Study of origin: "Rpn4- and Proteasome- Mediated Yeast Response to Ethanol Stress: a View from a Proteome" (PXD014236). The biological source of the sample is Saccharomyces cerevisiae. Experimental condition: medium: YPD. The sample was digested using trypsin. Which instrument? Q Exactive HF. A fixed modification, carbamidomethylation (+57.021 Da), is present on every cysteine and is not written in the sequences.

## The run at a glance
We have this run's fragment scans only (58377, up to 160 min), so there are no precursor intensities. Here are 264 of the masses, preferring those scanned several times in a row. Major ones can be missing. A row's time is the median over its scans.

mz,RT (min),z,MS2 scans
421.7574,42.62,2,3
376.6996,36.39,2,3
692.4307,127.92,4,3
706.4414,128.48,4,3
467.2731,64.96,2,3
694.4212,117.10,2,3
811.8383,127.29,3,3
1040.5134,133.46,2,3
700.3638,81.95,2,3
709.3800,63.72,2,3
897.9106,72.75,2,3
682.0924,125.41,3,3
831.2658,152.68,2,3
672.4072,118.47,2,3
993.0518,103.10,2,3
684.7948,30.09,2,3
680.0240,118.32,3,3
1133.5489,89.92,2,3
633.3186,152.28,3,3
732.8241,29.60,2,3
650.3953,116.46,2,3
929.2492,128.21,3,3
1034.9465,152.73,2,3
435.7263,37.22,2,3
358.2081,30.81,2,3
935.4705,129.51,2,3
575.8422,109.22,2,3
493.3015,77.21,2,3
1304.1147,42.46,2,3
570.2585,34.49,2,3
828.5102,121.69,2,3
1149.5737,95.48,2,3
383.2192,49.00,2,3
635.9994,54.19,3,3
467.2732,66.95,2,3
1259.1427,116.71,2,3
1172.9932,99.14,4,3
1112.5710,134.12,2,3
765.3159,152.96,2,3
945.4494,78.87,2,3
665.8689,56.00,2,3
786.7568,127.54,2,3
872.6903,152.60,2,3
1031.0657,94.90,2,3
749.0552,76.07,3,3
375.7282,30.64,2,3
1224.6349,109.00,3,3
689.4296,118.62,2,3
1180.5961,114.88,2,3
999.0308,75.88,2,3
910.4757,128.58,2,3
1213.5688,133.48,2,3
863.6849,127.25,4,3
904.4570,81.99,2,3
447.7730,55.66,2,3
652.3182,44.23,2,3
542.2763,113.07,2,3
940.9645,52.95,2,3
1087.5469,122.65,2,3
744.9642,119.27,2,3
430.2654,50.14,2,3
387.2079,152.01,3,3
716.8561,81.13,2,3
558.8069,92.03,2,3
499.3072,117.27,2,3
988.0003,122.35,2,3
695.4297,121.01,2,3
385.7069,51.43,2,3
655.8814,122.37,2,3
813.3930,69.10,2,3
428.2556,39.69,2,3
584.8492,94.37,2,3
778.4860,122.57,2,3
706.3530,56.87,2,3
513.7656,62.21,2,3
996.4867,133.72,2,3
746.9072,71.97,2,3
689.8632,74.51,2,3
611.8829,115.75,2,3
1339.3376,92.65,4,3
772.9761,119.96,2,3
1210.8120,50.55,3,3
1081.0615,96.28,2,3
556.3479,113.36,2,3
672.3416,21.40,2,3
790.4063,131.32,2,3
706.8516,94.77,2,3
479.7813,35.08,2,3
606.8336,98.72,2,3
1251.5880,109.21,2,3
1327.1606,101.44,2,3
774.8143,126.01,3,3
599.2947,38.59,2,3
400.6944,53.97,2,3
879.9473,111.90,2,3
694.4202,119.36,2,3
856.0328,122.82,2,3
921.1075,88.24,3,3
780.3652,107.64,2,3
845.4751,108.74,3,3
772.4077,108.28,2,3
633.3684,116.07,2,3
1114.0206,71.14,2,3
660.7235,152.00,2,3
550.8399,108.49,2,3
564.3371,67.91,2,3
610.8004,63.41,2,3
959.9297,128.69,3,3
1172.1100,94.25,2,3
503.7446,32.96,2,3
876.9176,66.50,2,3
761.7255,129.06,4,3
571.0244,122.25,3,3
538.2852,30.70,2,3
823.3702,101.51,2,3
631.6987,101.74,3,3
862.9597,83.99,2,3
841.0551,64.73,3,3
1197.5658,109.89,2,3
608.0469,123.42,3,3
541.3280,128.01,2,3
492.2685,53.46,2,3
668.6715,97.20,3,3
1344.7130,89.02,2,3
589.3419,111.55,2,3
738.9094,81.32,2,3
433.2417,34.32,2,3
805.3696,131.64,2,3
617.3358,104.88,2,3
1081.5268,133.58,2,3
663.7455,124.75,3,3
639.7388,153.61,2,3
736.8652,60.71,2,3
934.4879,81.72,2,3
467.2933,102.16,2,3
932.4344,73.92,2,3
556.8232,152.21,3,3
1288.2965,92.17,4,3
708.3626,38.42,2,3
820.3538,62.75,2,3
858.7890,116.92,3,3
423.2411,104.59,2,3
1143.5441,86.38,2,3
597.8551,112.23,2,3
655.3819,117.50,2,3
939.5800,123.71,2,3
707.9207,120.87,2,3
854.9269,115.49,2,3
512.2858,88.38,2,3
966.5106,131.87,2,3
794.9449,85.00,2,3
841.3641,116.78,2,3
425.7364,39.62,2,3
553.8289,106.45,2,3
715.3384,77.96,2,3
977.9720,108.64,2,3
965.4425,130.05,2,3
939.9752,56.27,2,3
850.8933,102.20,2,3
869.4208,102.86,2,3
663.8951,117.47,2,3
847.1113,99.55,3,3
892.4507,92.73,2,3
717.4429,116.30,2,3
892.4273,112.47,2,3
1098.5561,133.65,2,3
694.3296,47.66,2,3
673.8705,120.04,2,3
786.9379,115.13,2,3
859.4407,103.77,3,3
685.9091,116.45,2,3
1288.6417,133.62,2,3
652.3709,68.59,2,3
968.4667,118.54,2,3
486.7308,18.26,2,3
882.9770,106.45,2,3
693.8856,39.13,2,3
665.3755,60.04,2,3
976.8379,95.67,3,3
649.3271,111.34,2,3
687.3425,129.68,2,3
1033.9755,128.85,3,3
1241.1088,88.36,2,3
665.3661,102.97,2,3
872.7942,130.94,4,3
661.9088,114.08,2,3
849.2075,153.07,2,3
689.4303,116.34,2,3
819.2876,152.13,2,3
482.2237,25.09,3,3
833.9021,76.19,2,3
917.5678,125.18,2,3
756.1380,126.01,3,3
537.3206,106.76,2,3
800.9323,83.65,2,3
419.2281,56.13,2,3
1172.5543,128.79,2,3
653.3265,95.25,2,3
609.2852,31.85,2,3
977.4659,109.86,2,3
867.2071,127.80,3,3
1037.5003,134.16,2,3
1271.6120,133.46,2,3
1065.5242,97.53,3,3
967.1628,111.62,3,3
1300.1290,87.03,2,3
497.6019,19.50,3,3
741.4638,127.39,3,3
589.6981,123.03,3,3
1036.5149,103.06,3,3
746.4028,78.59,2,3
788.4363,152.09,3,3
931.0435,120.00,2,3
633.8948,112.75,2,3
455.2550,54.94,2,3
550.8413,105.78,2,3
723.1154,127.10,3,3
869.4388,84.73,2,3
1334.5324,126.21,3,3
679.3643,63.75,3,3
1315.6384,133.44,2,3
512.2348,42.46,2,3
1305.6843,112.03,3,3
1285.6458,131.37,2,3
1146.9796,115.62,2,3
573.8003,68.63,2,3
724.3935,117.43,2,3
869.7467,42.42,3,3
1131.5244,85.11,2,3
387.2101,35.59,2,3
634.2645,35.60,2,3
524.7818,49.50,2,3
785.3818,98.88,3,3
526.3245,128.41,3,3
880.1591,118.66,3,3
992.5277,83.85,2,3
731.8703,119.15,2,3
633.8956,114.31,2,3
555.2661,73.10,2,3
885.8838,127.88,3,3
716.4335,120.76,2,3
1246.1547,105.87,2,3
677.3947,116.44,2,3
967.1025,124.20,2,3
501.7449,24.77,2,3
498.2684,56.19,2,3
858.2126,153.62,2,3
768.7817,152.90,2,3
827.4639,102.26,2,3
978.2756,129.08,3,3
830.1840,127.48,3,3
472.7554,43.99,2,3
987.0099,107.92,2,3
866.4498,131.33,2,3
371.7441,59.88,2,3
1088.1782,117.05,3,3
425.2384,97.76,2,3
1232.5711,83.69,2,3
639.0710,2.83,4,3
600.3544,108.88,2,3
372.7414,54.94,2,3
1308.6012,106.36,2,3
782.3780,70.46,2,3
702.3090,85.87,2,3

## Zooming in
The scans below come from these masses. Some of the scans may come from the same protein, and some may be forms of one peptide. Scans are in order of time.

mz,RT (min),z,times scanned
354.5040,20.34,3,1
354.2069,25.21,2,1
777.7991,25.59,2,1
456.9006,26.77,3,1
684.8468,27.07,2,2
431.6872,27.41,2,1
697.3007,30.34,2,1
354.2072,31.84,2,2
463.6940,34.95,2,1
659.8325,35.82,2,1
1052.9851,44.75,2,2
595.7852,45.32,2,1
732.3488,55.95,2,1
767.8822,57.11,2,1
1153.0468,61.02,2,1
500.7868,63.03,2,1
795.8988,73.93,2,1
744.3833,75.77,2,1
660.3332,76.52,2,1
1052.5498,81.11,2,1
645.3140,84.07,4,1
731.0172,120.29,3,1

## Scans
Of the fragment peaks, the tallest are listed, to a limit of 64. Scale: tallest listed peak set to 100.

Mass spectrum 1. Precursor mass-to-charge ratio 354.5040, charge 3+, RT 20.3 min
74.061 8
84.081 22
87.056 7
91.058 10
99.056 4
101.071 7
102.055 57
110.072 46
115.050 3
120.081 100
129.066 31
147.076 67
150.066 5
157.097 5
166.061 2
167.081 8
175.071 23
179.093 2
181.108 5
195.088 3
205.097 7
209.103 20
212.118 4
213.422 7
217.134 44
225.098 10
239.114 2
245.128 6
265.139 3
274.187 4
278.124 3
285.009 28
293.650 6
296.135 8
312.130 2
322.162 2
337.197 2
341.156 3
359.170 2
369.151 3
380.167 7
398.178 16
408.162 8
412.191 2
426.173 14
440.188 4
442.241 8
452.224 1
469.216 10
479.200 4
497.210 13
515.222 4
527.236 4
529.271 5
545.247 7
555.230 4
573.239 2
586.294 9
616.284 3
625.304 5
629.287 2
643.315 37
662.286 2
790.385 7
Sequence: SSPFGGSSHAK, 0.99
Source protein: Small ribosomal subunit protein uS12A (RPS23A, P0CX29)
Labelled peaks:
| m/z | ion |
|---|---|
| 120.081 | imm F |
| 147.076 | a2 |
| 110.072 | imm H |
| 217.134 | int. PF-CO |
| 643.315 | y7 |
| 175.071 | b2 |
| 84.081 | imm K-NH3 |
| 209.103 | int. HA |
| 225.098 | int. SH |
| 586.294 | y6 |
| 296.135 | int. SHA |
| 442.241 | y4 |
| 74.061 | y1++ |
| 790.385 | y8 |
| 87.056 | int. GG-CO |
| 205.097 | int. FG |
| 293.650 | y6++ |
| 245.128 | int. PF |
| 529.271 | y5 |
| 625.304 | y7-H2O |
| 181.108 | int. HA-CO |
| 515.222 | b6-H2O |
| 369.151 | int. GSSH |
| 265.139 | y5++ |
| 278.124 | int. SHA-H2O |
| 115.050 | int. GG |
| 322.162 | y7++ |
| 359.170 | int. PFGG |
| 312.130 | int. SSH |
| 337.197 | y3-H2O |

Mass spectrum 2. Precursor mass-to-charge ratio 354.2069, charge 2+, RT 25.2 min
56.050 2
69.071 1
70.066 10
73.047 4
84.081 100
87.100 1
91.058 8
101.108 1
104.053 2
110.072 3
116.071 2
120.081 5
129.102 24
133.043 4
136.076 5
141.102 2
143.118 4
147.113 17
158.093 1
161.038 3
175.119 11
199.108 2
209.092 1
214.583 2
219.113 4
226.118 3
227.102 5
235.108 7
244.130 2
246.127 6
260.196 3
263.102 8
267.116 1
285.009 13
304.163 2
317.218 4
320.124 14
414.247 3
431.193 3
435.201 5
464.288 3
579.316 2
Sequence: AFASAIK, 0.90
Source protein: Oligopeptide transporter 2 (OPT2, Q06593)
Labelled peaks:
| m/z | ion |
|---|---|
| 84.081 | imm K-NH3 |
| 129.102 | y1-H2O |
| 147.113 | y1 |
| 120.081 | imm F |
| 219.113 | b2 |
| 260.196 | y2 |
| 101.108 | imm K |

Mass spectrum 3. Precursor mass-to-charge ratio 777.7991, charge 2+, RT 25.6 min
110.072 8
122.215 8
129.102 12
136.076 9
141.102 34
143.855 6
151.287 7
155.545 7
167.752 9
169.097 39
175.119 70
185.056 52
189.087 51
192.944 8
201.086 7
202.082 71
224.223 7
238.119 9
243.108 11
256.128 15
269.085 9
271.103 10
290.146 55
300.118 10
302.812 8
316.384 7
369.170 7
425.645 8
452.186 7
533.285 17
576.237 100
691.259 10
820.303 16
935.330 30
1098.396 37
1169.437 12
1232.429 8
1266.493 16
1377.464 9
Sequence: NSSPAYDEDGNDDR, 0.99
Source protein: Cu(2+) suppressing and bleomycin sensitive protein 1 (CUB1, Q08977)
Labelled peaks:
| m/z | ion |
|---|---|
| 576.237 | y5 |
| 202.082 | b2 |
| 175.119 | y1 |
| 290.146 | y2 |
| 185.056 | b2-NH3 |
| 169.097 | int. PA |
| 1098.396 | y9 |
| 141.102 | int. PA-CO |
| 935.330 | y8 |
| 1266.493 | y11 |
| 820.303 | y7 |
| 256.128 | int. SPA |
| 1169.437 | y10 |
| 271.103 | b3-H2O |
| 691.259 | y6 |
| 136.076 | imm Y |
| 238.119 | int. SPA-H2O |

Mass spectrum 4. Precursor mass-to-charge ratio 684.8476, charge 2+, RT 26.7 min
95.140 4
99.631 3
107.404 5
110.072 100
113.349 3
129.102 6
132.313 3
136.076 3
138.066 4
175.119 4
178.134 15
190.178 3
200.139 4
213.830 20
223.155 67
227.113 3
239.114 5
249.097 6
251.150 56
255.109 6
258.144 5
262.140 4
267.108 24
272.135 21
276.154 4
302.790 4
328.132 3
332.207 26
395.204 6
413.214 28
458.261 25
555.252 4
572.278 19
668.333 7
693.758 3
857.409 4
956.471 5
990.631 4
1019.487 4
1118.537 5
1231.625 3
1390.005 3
Sequence: HLVSQEYVHEK, 0.99
Source protein: Cu(2+) suppressing and bleomycin sensitive protein 1 (CUB1, Q08977)
Labelled peaks:
| m/z | ion |
|---|---|
| 110.072 | imm H |
| 223.155 | a2 |
| 251.150 | b2 |
| 413.214 | y3 |
| 332.207 | b3-H2O |
| 267.108 | int. HE |
| 395.204 | y3-H2O |
| 129.102 | y1-H2O |
| 249.097 | int. HE-H2O |
| 1118.537 | y9 |
| 239.114 | int. HE-CO |
| 258.144 | y2-H2O |
| 956.471 | b8 |
| 857.409 | b7 |
| 276.154 | y2 |
| 1019.487 | y8 |
| 1231.625 | y10 |
| 136.076 | imm Y |

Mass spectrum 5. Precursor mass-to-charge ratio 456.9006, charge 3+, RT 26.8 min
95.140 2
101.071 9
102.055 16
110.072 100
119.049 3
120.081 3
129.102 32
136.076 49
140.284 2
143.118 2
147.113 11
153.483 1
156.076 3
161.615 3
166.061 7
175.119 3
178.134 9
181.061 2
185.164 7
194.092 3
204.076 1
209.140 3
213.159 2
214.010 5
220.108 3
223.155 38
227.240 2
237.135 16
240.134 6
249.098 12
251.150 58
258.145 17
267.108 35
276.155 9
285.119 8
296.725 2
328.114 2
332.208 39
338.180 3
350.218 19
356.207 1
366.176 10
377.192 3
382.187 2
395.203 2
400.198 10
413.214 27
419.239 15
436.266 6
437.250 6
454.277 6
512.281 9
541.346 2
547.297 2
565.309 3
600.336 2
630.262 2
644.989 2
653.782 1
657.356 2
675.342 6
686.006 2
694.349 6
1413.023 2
The same neutral mass as scan 4, in a different charge state and at about the same time. Recurring here: scan 4's b2, y2 and y3.
Sequence: HLVSQEYVHEK, 0.99
Source protein: Cu(2+) suppressing and bleomycin sensitive protein 1 (CUB1, Q08977)
Labelled peaks:
| m/z | ion |
|---|---|
| 110.072 | imm H |
| 251.150 | b2 |
| 136.076 | imm Y |
| 332.208 | b3-H2O |
| 223.155 | a2 |
| 267.108 | int. HE |
| 129.102 | y1-H2O |
| 413.214 | y3 |
| 350.218 | b3 |
| 258.145 | y2-H2O |
| 237.135 | int. VH |
| 102.055 | imm E |
| 419.239 | b4-H2O |
| 249.098 | int. HE-H2O |
| 147.113 | y1 |
| 400.198 | int. YVH |
| 366.176 | int. VHE |
| 276.155 | y2 |
| 512.281 | y4 |
| 101.071 | imm Q |
| 185.164 | int. LV-CO |
| 437.250 | b4 |
| 675.342 | y5 |
| 694.349 | b6 |
| 565.309 | b5 |
| 338.180 | y5++ |
| 209.140 | int. VH-CO |
| 395.203 | y3-H2O |
| 547.297 | b5-H2O |
| 213.159 | int. LV |

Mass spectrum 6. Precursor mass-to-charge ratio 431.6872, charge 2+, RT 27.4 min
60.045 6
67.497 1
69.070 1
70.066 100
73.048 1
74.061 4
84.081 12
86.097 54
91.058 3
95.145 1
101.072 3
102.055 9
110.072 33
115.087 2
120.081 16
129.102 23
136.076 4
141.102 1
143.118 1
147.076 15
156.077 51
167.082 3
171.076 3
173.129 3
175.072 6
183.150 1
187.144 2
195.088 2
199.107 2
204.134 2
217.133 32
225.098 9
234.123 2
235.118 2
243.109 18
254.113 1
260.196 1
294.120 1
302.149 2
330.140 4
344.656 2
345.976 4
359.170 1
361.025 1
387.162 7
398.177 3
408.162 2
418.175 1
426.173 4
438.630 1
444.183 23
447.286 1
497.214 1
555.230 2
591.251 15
Compared with scan 1, this peptide measures about 199.13 Da lighter. Recurring here: scan 1's b2. Shifted by that mass: that scan's y4 to 243.109 (y2 here), y5 to 330.140 (y3 here), y6 to 387.162 (y4 here), y7 to 444.183 (y5 here), y8 to 591.251 (y6 here).
Sequence: SSPFGGSSH, 0.99
Source protein: Small ribosomal subunit protein uS12A (RPS23A, P0CX29)
Labelled peaks:
| m/z | ion |
|---|---|
| 70.066 | imm P |
| 156.077 | y1 |
| 110.072 | imm H |
| 444.183 | y5 |
| 243.109 | y2 |
| 120.081 | imm F |
| 147.076 | a2 |
| 591.251 | y6 |
| 225.098 | y2-H2O |
| 387.162 | y4 |
| 175.072 | b2 |
| 60.045 | a1 |
| 426.173 | y5-H2O |
| 330.140 | y3 |
| 344.656 | y7++ |
| 302.149 | int. PFG |
| 254.113 | b3-H2O |
| 359.170 | int. PFGG |

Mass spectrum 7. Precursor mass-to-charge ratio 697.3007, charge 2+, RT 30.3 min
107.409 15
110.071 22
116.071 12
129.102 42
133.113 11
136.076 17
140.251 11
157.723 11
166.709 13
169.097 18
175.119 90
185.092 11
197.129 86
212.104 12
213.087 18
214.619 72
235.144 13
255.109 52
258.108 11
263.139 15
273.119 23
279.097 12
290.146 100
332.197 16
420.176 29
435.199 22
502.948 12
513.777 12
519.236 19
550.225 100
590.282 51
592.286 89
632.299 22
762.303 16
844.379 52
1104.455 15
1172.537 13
Sequence: DRYDPDQVDDR, 0.99
Source protein: DNA replication licensing factor MCM2 (MCM2, P29469)
Labelled peaks:
| m/z | ion |
|---|---|
| 290.146 | y2 |
| 550.225 | b4 |
| 175.119 | y1 |
| 844.379 | y7 |
| 255.109 | b2-NH3 |
| 273.119 | y2-NH3 |
| 435.199 | b3 |
| 632.299 | y5 |
| 213.087 | int. DP |
| 136.076 | imm Y |
| 762.303 | b6 |
| 1104.455 | b9 |
| 279.097 | int. YD |
| 185.092 | int. DP-CO |

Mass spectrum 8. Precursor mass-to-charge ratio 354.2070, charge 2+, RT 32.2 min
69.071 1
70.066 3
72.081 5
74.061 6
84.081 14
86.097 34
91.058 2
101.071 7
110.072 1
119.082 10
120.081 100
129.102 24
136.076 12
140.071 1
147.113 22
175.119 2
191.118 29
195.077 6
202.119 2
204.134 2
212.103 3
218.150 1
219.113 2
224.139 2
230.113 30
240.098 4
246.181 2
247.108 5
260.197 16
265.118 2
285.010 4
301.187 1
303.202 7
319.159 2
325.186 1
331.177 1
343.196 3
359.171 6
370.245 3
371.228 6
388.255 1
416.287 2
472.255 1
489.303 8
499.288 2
Same precursor as scan 2, but 7 min later. The peaks in common include scan 2's b2, y1 and y2.
Sequence: AFASAIK, 0.85
Source protein: Oligopeptide transporter 2 (OPT2, Q06593)
Labelled peaks:
| m/z | ion |
|---|---|
| 120.081 | imm F |
| 86.097 | imm L/I |
| 230.113 | int. ASA |
| 191.118 | a2 |
| 129.102 | y1-H2O |
| 147.113 | y1 |
| 260.197 | y2 |
| 84.081 | imm K-NH3 |
| 489.303 | y5 |
| 359.171 | b4-H2O |
| 212.103 | int. ASA-H2O |
| 343.196 | int. ASAI |
| 219.113 | b2 |

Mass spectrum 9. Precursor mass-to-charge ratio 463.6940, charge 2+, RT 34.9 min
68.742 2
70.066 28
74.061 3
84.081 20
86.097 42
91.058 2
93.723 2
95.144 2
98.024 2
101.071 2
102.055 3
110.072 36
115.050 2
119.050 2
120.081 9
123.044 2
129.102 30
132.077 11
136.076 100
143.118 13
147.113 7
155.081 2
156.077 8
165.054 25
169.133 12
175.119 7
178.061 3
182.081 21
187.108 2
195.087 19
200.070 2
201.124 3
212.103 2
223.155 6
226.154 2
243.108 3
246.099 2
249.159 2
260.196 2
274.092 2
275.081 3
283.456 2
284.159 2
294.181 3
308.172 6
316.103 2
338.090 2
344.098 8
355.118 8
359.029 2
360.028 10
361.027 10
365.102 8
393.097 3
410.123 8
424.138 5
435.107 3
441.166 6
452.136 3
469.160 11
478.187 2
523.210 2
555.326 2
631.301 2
Sequence: unassigned

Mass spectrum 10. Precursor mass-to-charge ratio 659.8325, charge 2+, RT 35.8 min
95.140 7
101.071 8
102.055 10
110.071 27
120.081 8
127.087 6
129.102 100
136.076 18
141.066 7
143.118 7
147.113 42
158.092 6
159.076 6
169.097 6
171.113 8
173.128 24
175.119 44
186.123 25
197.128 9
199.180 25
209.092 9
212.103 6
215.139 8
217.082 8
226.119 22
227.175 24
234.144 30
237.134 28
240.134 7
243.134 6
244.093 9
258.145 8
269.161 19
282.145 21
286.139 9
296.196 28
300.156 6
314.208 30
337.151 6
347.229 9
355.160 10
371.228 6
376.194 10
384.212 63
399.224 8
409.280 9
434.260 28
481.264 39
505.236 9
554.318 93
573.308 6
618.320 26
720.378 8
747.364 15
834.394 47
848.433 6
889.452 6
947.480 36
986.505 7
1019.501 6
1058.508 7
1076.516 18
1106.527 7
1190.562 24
Sequence: KNELSELESNR, 0.99
Source protein: Cu(2+) suppressing and bleomycin sensitive protein 1 (CUB1, Q08977)
Labelled peaks:
| m/z | ion |
|---|---|
| 834.394 | y7 |
| 175.119 | y1 |
| 947.480 | y8 |
| 618.320 | y5 |
| 1190.562 | y10 |
| 226.119 | b2-NH3 |
| 1076.516 | y9 |
| 747.364 | y6 |
| 376.194 | y3 |
| 102.055 | imm E |
| 355.160 | b3-NH3 |
| 505.236 | y4 |
| 1058.508 | y9-H2O |
| 158.092 | y1-NH3 |

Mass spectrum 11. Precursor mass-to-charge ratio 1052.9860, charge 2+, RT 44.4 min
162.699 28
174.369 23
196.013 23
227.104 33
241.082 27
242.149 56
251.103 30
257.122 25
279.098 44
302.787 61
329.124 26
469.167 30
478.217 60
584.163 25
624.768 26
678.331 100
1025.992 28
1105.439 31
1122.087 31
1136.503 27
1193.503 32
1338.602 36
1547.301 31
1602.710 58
Sequence: LQEQNDLQTNNESLTDDK, 0.60
Source protein: Cu(2+) suppressing and bleomycin sensitive protein 1 (CUB1, Q08977), if the peptide is right
Labelled peaks:
| m/z | ion |
|---|---|
| 678.331 | y6 |
| 478.217 | y4 |
| 242.149 | b2 |
| 1136.503 | y10 |

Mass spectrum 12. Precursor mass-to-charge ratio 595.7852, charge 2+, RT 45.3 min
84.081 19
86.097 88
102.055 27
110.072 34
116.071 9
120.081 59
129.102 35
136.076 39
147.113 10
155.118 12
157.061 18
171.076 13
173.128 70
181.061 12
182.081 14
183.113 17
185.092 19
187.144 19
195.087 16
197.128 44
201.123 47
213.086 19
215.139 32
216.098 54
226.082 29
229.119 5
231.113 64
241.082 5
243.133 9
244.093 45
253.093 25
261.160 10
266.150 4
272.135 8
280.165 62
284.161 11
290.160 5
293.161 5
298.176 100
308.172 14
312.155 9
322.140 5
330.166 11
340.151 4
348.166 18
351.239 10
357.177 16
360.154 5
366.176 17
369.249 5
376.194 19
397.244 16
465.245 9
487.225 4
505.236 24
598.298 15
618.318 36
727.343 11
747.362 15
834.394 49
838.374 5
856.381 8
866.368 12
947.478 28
Relative to scan 10, the neutral mass is about 128.09 Da lighter. Shared peaks include that scan's y3, y4, y5, y6, y7 and y8.
Sequence: NELSELESNR, 0.99
Source protein: Cu(2+) suppressing and bleomycin sensitive protein 1 (CUB1, Q08977)
Labelled peaks:
| m/z | ion |
|---|---|
| 86.097 | imm L/I |
| 216.098 | a2 |
| 834.394 | y7 |
| 244.093 | b2 |
| 618.318 | y5 |
| 226.082 | b2-H2O |
| 947.478 | y8 |
| 102.055 | imm E |
| 505.236 | y4 |
| 376.194 | y3 |
| 357.177 | b3 |
| 747.362 | y6 |
| 330.166 | int. ELS |
| 312.155 | int. ELS-H2O |
| 272.135 | y2-NH3 |
| 340.151 | b3-NH3 |
| 487.225 | y4-H2O |

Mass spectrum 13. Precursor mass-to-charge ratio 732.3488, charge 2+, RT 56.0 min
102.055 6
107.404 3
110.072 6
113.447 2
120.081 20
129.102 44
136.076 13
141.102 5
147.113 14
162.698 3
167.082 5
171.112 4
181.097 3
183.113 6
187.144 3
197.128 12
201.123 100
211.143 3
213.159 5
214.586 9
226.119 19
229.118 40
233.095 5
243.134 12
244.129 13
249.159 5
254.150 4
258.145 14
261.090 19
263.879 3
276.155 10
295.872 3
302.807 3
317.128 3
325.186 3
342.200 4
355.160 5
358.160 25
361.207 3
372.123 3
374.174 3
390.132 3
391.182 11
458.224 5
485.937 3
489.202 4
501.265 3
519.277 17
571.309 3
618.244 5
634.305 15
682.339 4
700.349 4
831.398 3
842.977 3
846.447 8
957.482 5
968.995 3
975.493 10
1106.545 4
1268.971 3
Sequence: DLEMELVDKDEK, 0.99
Source protein: Oxysterol-binding protein homolog 1 (SWH1, P35845)
Labelled peaks:
| m/z | ion |
|---|---|
| 201.123 | a2 |
| 129.102 | y1-H2O |
| 229.118 | b2 |
| 358.160 | b3 |
| 261.090 | int. EM |
| 519.277 | y4 |
| 634.305 | y5 |
| 147.113 | y1 |
| 258.145 | y2-H2O |
| 244.129 | int. DK |
| 243.134 | int. LE |
| 391.182 | y3 |
| 276.155 | y2 |
| 975.493 | y8 |
| 102.055 | imm E |
| 458.224 | int. VDKD |
| 618.244 | b5 |
| 213.159 | int. LV |
| 233.095 | int. EM-CO |
| 957.482 | y8-H2O |
| 489.202 | b4 |
| 342.200 | int. ELV |
| 1106.545 | y9 |
| 374.174 | int. LEM |
| 501.265 | y4-H2O |
| 372.123 | int. EME-H2O |
| 390.132 | int. EME |

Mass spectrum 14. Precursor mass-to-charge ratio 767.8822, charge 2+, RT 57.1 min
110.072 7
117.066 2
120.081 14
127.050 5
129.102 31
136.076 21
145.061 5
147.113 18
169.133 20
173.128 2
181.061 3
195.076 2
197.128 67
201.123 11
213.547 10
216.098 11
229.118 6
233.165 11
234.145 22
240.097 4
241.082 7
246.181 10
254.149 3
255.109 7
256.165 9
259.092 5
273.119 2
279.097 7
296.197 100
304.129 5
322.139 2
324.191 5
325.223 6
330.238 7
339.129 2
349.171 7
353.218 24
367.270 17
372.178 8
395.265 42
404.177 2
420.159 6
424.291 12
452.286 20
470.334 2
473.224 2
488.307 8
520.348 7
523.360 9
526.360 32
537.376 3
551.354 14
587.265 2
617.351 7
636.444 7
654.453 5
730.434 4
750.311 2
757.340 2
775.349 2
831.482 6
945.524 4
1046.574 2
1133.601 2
Sequence: GSQESTNTLEEIVK, 0.90
Source protein: Oxysterol-binding protein homolog 1 (SWH1, P35845)
Labelled peaks:
| m/z | ion |
|---|---|
| 129.102 | y1-H2O |
| 147.113 | y1 |
| 246.181 | y2 |
| 488.307 | y4 |
| 255.109 | b3-H2O |
| 617.351 | y5 |
| 831.482 | y7 |
| 145.061 | b2 |
| 127.050 | b2-H2O |
| 945.524 | y8 |
| 730.434 | y6 |
| 1133.601 | y10 |
| 1046.574 | y9 |
| 117.066 | a2 |
| 273.119 | b3 |

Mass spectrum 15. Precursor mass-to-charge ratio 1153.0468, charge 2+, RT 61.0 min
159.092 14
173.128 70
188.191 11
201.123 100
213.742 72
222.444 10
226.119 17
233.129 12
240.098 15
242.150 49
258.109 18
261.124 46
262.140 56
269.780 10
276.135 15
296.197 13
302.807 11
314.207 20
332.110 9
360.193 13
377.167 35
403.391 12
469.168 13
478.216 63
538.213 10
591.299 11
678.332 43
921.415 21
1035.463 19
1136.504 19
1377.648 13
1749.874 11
Sequence: SLLQEQNDLQTNNESLTDDK, 0.99
Source protein: Cu(2+) suppressing and bleomycin sensitive protein 1 (CUB1, Q08977)
Labelled peaks:
| m/z | ion |
|---|---|
| 201.123 | b2 |
| 173.128 | a2 |
| 478.216 | y4 |
| 262.140 | y2 |
| 242.150 | int. LQ |
| 678.332 | y6 |
| 377.167 | y3 |
| 921.415 | y8 |
| 314.207 | b3 |
| 1035.463 | y9 |
| 1136.504 | y10 |
| 258.109 | int. QE |
| 240.098 | int. QE-H2O |
| 296.197 | b3-H2O |
| 1377.648 | y12 |
| 591.299 | y5 |
| 332.110 | int. TDD |

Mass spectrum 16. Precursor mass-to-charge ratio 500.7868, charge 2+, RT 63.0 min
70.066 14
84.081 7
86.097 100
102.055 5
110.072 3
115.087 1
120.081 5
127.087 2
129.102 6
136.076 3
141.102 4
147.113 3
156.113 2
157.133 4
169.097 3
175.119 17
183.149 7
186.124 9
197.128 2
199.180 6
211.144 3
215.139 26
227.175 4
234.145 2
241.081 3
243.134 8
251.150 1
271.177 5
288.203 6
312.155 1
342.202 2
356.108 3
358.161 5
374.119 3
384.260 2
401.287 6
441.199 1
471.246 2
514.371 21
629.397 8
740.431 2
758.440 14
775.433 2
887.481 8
Sequence: IEEDLLLR, 0.99
Source protein: Cu(2+) suppressing and bleomycin sensitive protein 1 (CUB1, Q08977)
Labelled peaks:
| m/z | ion |
|---|---|
| 86.097 | imm L/I |
| 215.139 | a2 |
| 514.371 | y4 |
| 175.119 | y1 |
| 758.440 | y6 |
| 629.397 | y5 |
| 243.134 | b2 |
| 887.481 | y7 |
| 401.287 | y3 |
| 288.203 | y2 |
| 199.180 | int. LL-CO |
| 271.177 | y2-NH3 |
| 358.161 | int. EDL |
| 102.055 | imm E |
| 227.175 | int. LL |
| 374.119 | int. EED |
| 356.108 | int. EED-H2O |
| 740.431 | y6-H2O |
| 384.260 | y3-NH3 |
| 342.202 | int. DLL |
| 471.246 | int. EDLL |

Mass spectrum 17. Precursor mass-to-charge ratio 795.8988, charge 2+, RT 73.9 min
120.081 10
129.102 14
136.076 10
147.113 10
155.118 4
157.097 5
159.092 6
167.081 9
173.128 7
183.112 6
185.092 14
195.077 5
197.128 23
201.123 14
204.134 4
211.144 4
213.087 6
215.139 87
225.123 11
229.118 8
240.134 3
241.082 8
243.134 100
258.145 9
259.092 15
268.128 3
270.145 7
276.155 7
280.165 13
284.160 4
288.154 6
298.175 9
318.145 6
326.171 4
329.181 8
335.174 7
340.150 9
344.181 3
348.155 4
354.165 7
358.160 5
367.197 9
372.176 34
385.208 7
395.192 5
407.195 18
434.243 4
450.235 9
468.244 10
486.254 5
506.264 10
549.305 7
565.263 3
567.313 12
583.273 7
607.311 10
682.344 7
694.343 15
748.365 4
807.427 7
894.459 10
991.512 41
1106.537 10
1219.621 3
Sequence: LEEIDPSLSTVMEK, 0.99
Source protein: Cu(2+) suppressing and bleomycin sensitive protein 1 (CUB1, Q08977)
Labelled peaks:
| m/z | ion |
|---|---|
| 243.134 | b2 |
| 215.139 | a2 |
| 991.512 | y9 |
| 372.176 | b3 |
| 407.195 | y3 |
| 694.343 | y6 |
| 259.092 | int. EE |
| 129.102 | y1-H2O |
| 185.092 | int. PS |
| 201.123 | int. SL |
| 280.165 | int. PSL-H2O |
| 225.123 | b2-H2O |
| 1106.537 | y10 |
| 506.264 | y4 |
| 147.113 | y1 |
| 894.459 | y8 |
| 607.311 | y5 |
| 340.150 | int. EID-H2O |
| 258.145 | y2-H2O |
| 298.175 | int. PSL |
| 167.081 | int. PS-H2O |
| 241.082 | int. EE-H2O |
| 229.118 | int. ID |
| 173.128 | int. SL-CO |
| 276.155 | y2 |
| 807.427 | y7 |
| 385.208 | int. PSLS |
| 270.145 | int. SLS-H2O |
| 354.165 | b3-H2O |
| 183.112 | int. SL-H2O |
| 288.154 | int. SLS |
| 213.087 | int. DP |
| 157.097 | int. PS-CO |
| 486.254 | int. PSLST |
| 358.160 | int. EID |
| 326.171 | int. IDP |
| 1219.621 | y11 |
| 344.181 | a3 |

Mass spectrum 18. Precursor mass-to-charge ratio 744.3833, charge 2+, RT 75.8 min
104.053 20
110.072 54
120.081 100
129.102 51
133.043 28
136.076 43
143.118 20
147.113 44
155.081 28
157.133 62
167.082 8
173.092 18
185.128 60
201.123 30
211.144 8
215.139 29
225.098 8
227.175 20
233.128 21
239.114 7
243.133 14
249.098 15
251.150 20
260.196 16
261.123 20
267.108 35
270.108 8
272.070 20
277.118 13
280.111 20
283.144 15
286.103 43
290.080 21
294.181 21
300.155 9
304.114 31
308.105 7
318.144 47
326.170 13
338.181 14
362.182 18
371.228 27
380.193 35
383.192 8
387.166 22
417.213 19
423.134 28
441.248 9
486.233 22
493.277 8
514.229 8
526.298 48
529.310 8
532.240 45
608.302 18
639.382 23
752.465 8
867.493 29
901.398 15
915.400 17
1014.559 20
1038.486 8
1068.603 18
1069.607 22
Sequence: LAECFDILHELK, 0.99
Source protein: Cu(2+) suppressing and bleomycin sensitive protein 1 (CUB1, Q08977)
Labelled peaks:
| m/z | ion |
|---|---|
| 120.081 | imm F |
| 157.133 | a2 |
| 185.128 | b2 |
| 110.072 | imm H |
| 129.102 | y1-H2O |
| 526.298 | y4 |
| 147.113 | y1 |
| 380.193 | int. LHE |
| 867.493 | y7 |
| 423.134 | int. CFD |
| 133.043 | imm C(cam) |
| 371.228 | y3-H2O |
| 639.382 | y5 |
| 1014.559 | y8 |
| 362.182 | int. LHE-H2O |
| 260.196 | y2 |
| 493.277 | int. ILHE |
| 752.465 | y6 |

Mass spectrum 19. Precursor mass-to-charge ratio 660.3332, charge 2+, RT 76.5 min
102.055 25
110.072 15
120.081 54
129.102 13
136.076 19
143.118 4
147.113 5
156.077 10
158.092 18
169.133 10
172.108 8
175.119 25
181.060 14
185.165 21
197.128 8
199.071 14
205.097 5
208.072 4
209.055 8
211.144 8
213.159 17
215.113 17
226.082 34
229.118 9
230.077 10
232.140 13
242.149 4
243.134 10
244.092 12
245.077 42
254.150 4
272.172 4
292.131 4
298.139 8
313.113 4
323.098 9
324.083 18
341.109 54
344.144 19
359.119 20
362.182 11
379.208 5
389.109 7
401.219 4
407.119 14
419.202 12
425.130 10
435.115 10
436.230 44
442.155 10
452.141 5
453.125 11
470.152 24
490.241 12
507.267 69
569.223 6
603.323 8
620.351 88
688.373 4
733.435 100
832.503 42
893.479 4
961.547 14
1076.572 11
Sequence: ENDEVLLAGFGR, 0.99
Source protein: Small ribosomal subunit protein uS12A (RPS23A, P0CX29)
Labelled peaks:
| m/z | ion |
|---|---|
| 733.435 | y7 |
| 620.351 | y6 |
| 507.267 | y5 |
| 341.109 | b3-H2O |
| 120.081 | imm F |
| 436.230 | y4 |
| 832.503 | y8 |
| 245.077 | int. DE |
| 226.082 | b2-H2O |
| 102.055 | a1 |
| 175.119 | y1 |
| 470.152 | b4-H2O |
| 185.165 | int. VL-CO |
| 359.119 | b3 |
| 344.144 | int. DEV |
| 158.092 | y1-NH3 |
| 215.113 | y2-NH3 |
| 213.159 | int. VL |
| 961.547 | y9 |
| 232.140 | y2 |
| 490.241 | y5-NH3 |
| 244.092 | b2 |
| 419.202 | y4-NH3 |
| 362.182 | y3-NH3 |
| 1076.572 | y10 |
| 230.077 | int. ND |
| 229.118 | int. EV |
| 603.323 | y6-NH3 |
| 569.223 | b5-H2O |
| 205.097 | int. GF |
| 379.208 | y3 |
| 242.149 | int. LAG |

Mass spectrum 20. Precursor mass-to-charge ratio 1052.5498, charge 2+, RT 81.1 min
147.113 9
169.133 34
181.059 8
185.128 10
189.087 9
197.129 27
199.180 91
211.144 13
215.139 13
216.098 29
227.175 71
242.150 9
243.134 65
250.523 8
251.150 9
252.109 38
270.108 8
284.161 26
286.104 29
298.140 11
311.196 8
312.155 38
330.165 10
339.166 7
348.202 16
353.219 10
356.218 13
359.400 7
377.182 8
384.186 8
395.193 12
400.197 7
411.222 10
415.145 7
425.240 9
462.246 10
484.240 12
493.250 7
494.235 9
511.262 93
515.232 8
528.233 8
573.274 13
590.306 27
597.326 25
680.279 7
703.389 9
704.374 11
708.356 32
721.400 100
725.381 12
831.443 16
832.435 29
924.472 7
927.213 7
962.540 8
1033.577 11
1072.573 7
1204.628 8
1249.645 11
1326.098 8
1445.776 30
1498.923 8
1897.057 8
Sequence: LLESSEPVSEALQPIHNQL, 0.99
Source protein: Cu(2+) suppressing and bleomycin sensitive protein 1 (CUB1, Q08977)
Labelled peaks:
| m/z | ion |
|---|---|
| 721.400 | y6 |
| 511.262 | y4 |
| 199.180 | a2 |
| 227.175 | b2 |
| 243.134 | y2-NH3 |
| 252.109 | int. HN |
| 312.155 | int. LES-H2O |
| 169.133 | int. PV-CO |
| 1445.776 | y13 |
| 832.435 | y7-NH3 |
| 197.129 | int. PV |
| 590.306 | int. PIHNQ |
| 284.161 | int. PVS |
| 597.326 | int. PVSEAL |
| 348.202 | int. PIH |
| 356.218 | b3 |
| 211.144 | int. PI |
| 484.240 | int. PVSEA |
| 1249.645 | y11 |
| 704.374 | y6-NH3 |
| 1033.577 | y9 |
| 462.246 | int. PIHN |
| 330.165 | int. LES |
| 185.128 | int. AL |
| 425.240 | b4-H2O |
| 242.150 | y2-H2O |
| 494.235 | y4-NH3 |
| 251.150 | int. IH |
| 962.540 | y8 |
| 924.472 | b9-H2O |
| 493.250 | y4-H2O |

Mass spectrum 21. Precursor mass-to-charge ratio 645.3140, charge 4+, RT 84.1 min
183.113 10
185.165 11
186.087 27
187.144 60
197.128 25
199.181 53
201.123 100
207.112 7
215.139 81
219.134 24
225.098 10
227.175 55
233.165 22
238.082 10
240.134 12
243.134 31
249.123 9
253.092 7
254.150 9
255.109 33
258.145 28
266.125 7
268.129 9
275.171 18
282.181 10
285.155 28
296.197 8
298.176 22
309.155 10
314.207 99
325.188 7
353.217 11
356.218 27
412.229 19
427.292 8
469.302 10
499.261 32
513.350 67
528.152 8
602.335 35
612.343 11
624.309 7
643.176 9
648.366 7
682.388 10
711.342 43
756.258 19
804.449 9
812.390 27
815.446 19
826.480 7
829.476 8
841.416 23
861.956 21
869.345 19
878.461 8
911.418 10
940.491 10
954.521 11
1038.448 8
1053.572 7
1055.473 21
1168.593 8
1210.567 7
Sequence: GQSVLNGLLDDCHDLVNDLSHQK as its M+1 isotope, 0.85
Source protein: Cu(2+) suppressing and bleomycin sensitive protein 1 (CUB1, Q08977)
Labelled peaks:
| m/z | ion |
|---|---|
| 255.109 | b3-H2O |
| 499.261 | y4 |
| 258.145 | y2-NH3 |
| 186.087 | b2 |
| 841.416 | y7 |
| 412.229 | y3 |
| 275.171 | y2 |
| 612.343 | y5 |
| 940.491 | y8 |
| 1168.593 | y10 |
| 1053.572 | y9 |

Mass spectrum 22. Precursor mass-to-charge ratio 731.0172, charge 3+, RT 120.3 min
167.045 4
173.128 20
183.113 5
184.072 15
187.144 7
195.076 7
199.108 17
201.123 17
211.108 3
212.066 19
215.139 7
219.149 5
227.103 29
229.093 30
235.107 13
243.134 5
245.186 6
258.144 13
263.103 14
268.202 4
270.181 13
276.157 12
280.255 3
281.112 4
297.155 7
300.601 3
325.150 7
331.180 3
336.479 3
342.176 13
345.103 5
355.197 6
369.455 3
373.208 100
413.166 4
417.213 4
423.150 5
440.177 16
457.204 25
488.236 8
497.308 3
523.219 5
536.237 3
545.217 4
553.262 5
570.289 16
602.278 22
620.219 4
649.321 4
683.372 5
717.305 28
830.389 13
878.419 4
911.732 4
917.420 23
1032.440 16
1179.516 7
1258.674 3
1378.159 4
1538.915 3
Sequence: NNLDLLETVFDSLDNDPEK, 0.99
Source protein: Ankyrin repeat-containing protein YGL242C (YGL242C, P53066)
Labelled peaks:
| m/z | ion |
|---|---|
| 373.208 | y3 |
| 229.093 | b2 |
| 227.103 | int. PE |
| 717.305 | y6 |
| 457.204 | b4 |
| 917.420 | y8 |
| 602.278 | y5 |
| 173.128 | int. TV-CO |
| 212.066 | b2-NH3 |
| 201.123 | int. TV |
| 199.108 | int. PE-CO |
| 440.177 | b4-NH3 |
| 570.289 | b5 |
| 1032.440 | y9 |
| 263.103 | int. FD |
| 830.389 | y7 |
| 258.144 | y2-H2O |
| 235.107 | int. FD-CO |
| 342.176 | b3 |
| 276.157 | y2 |
| 488.236 | y4 |
| 1179.516 | y10 |
| 325.150 | b3-NH3 |
| 215.139 | int. LE-CO |
| 355.197 | y3-H2O |
| 345.103 | int. DND |
| 183.113 | int. TV-H2O |
| 683.372 | b6 |
| 553.262 | b5-NH3 |
| 243.134 | int. LE |

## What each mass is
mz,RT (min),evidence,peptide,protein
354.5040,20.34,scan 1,SSPFGGSSHAK,RPS23A
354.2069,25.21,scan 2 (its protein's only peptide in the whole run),AFASAIK,OPT2 (rests on one peptide)
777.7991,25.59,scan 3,NSSPAYDEDGNDDR,CUB1
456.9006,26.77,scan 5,HLVSQEYVHEK,CUB1
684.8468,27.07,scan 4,HLVSQEYVHEK,CUB1
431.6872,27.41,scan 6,SSPFGGSSH,RPS23A
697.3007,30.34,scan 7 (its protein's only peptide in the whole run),DRYDPDQVDDR,MCM2 (rests on one peptide)
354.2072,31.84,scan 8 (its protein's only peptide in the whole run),AFASAIK,OPT2 (rests on one peptide)
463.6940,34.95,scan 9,not assigned,-
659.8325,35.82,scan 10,KNELSELESNR,CUB1
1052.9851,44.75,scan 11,LQEQNDLQTNNESLTDDK (uncertain),"CUB1, if the peptide is right"
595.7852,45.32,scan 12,NELSELESNR,CUB1
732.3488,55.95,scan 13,DLEMELVDKDEK,SWH1
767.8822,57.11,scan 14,GSQESTNTLEEIVK,SWH1
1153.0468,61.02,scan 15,SLLQEQNDLQTNNESLTDDK,CUB1
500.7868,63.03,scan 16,IEEDLLLR,CUB1
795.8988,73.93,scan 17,LEEIDPSLSTVMEK,CUB1
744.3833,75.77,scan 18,LAECFDILHELK,CUB1
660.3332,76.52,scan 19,ENDEVLLAGFGR,RPS23A
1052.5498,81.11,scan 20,LLESSEPVSEALQPIHNQL,CUB1
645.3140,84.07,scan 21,GQSVLNGLLDDCHDLVNDLSHQK as its M+1 isotope,CUB1
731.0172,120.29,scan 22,NNLDLLETVFDSLDNDPEK,YGL242C

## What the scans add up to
- Scans 1, 6 and 19: 3 peptides of Small ribosomal subunit protein uS12A (RPS23A, P0CX29). These scans cover residues 40-50 and 98-109 of its 145 residues.
- Scans 3, 4, 5, 10, 12, 15, 16, 17, 18, 20 and 21: 10 peptides of Cu(2+) suppressing and bleomycin sensitive protein 1 (CUB1, Q08977). These scans cover residues 159-172, 185-192, 209-222, 250-280, 285-295, 313-335, 421-439 and 498-509 of its 551 residues. Scan 11 may belong here too.
- Scans 13 and 14: 2 peptides of Oxysterol-binding protein homolog 1 (SWH1, P35845). These scans cover residues 634-645 and 687-700 of its 1188 residues.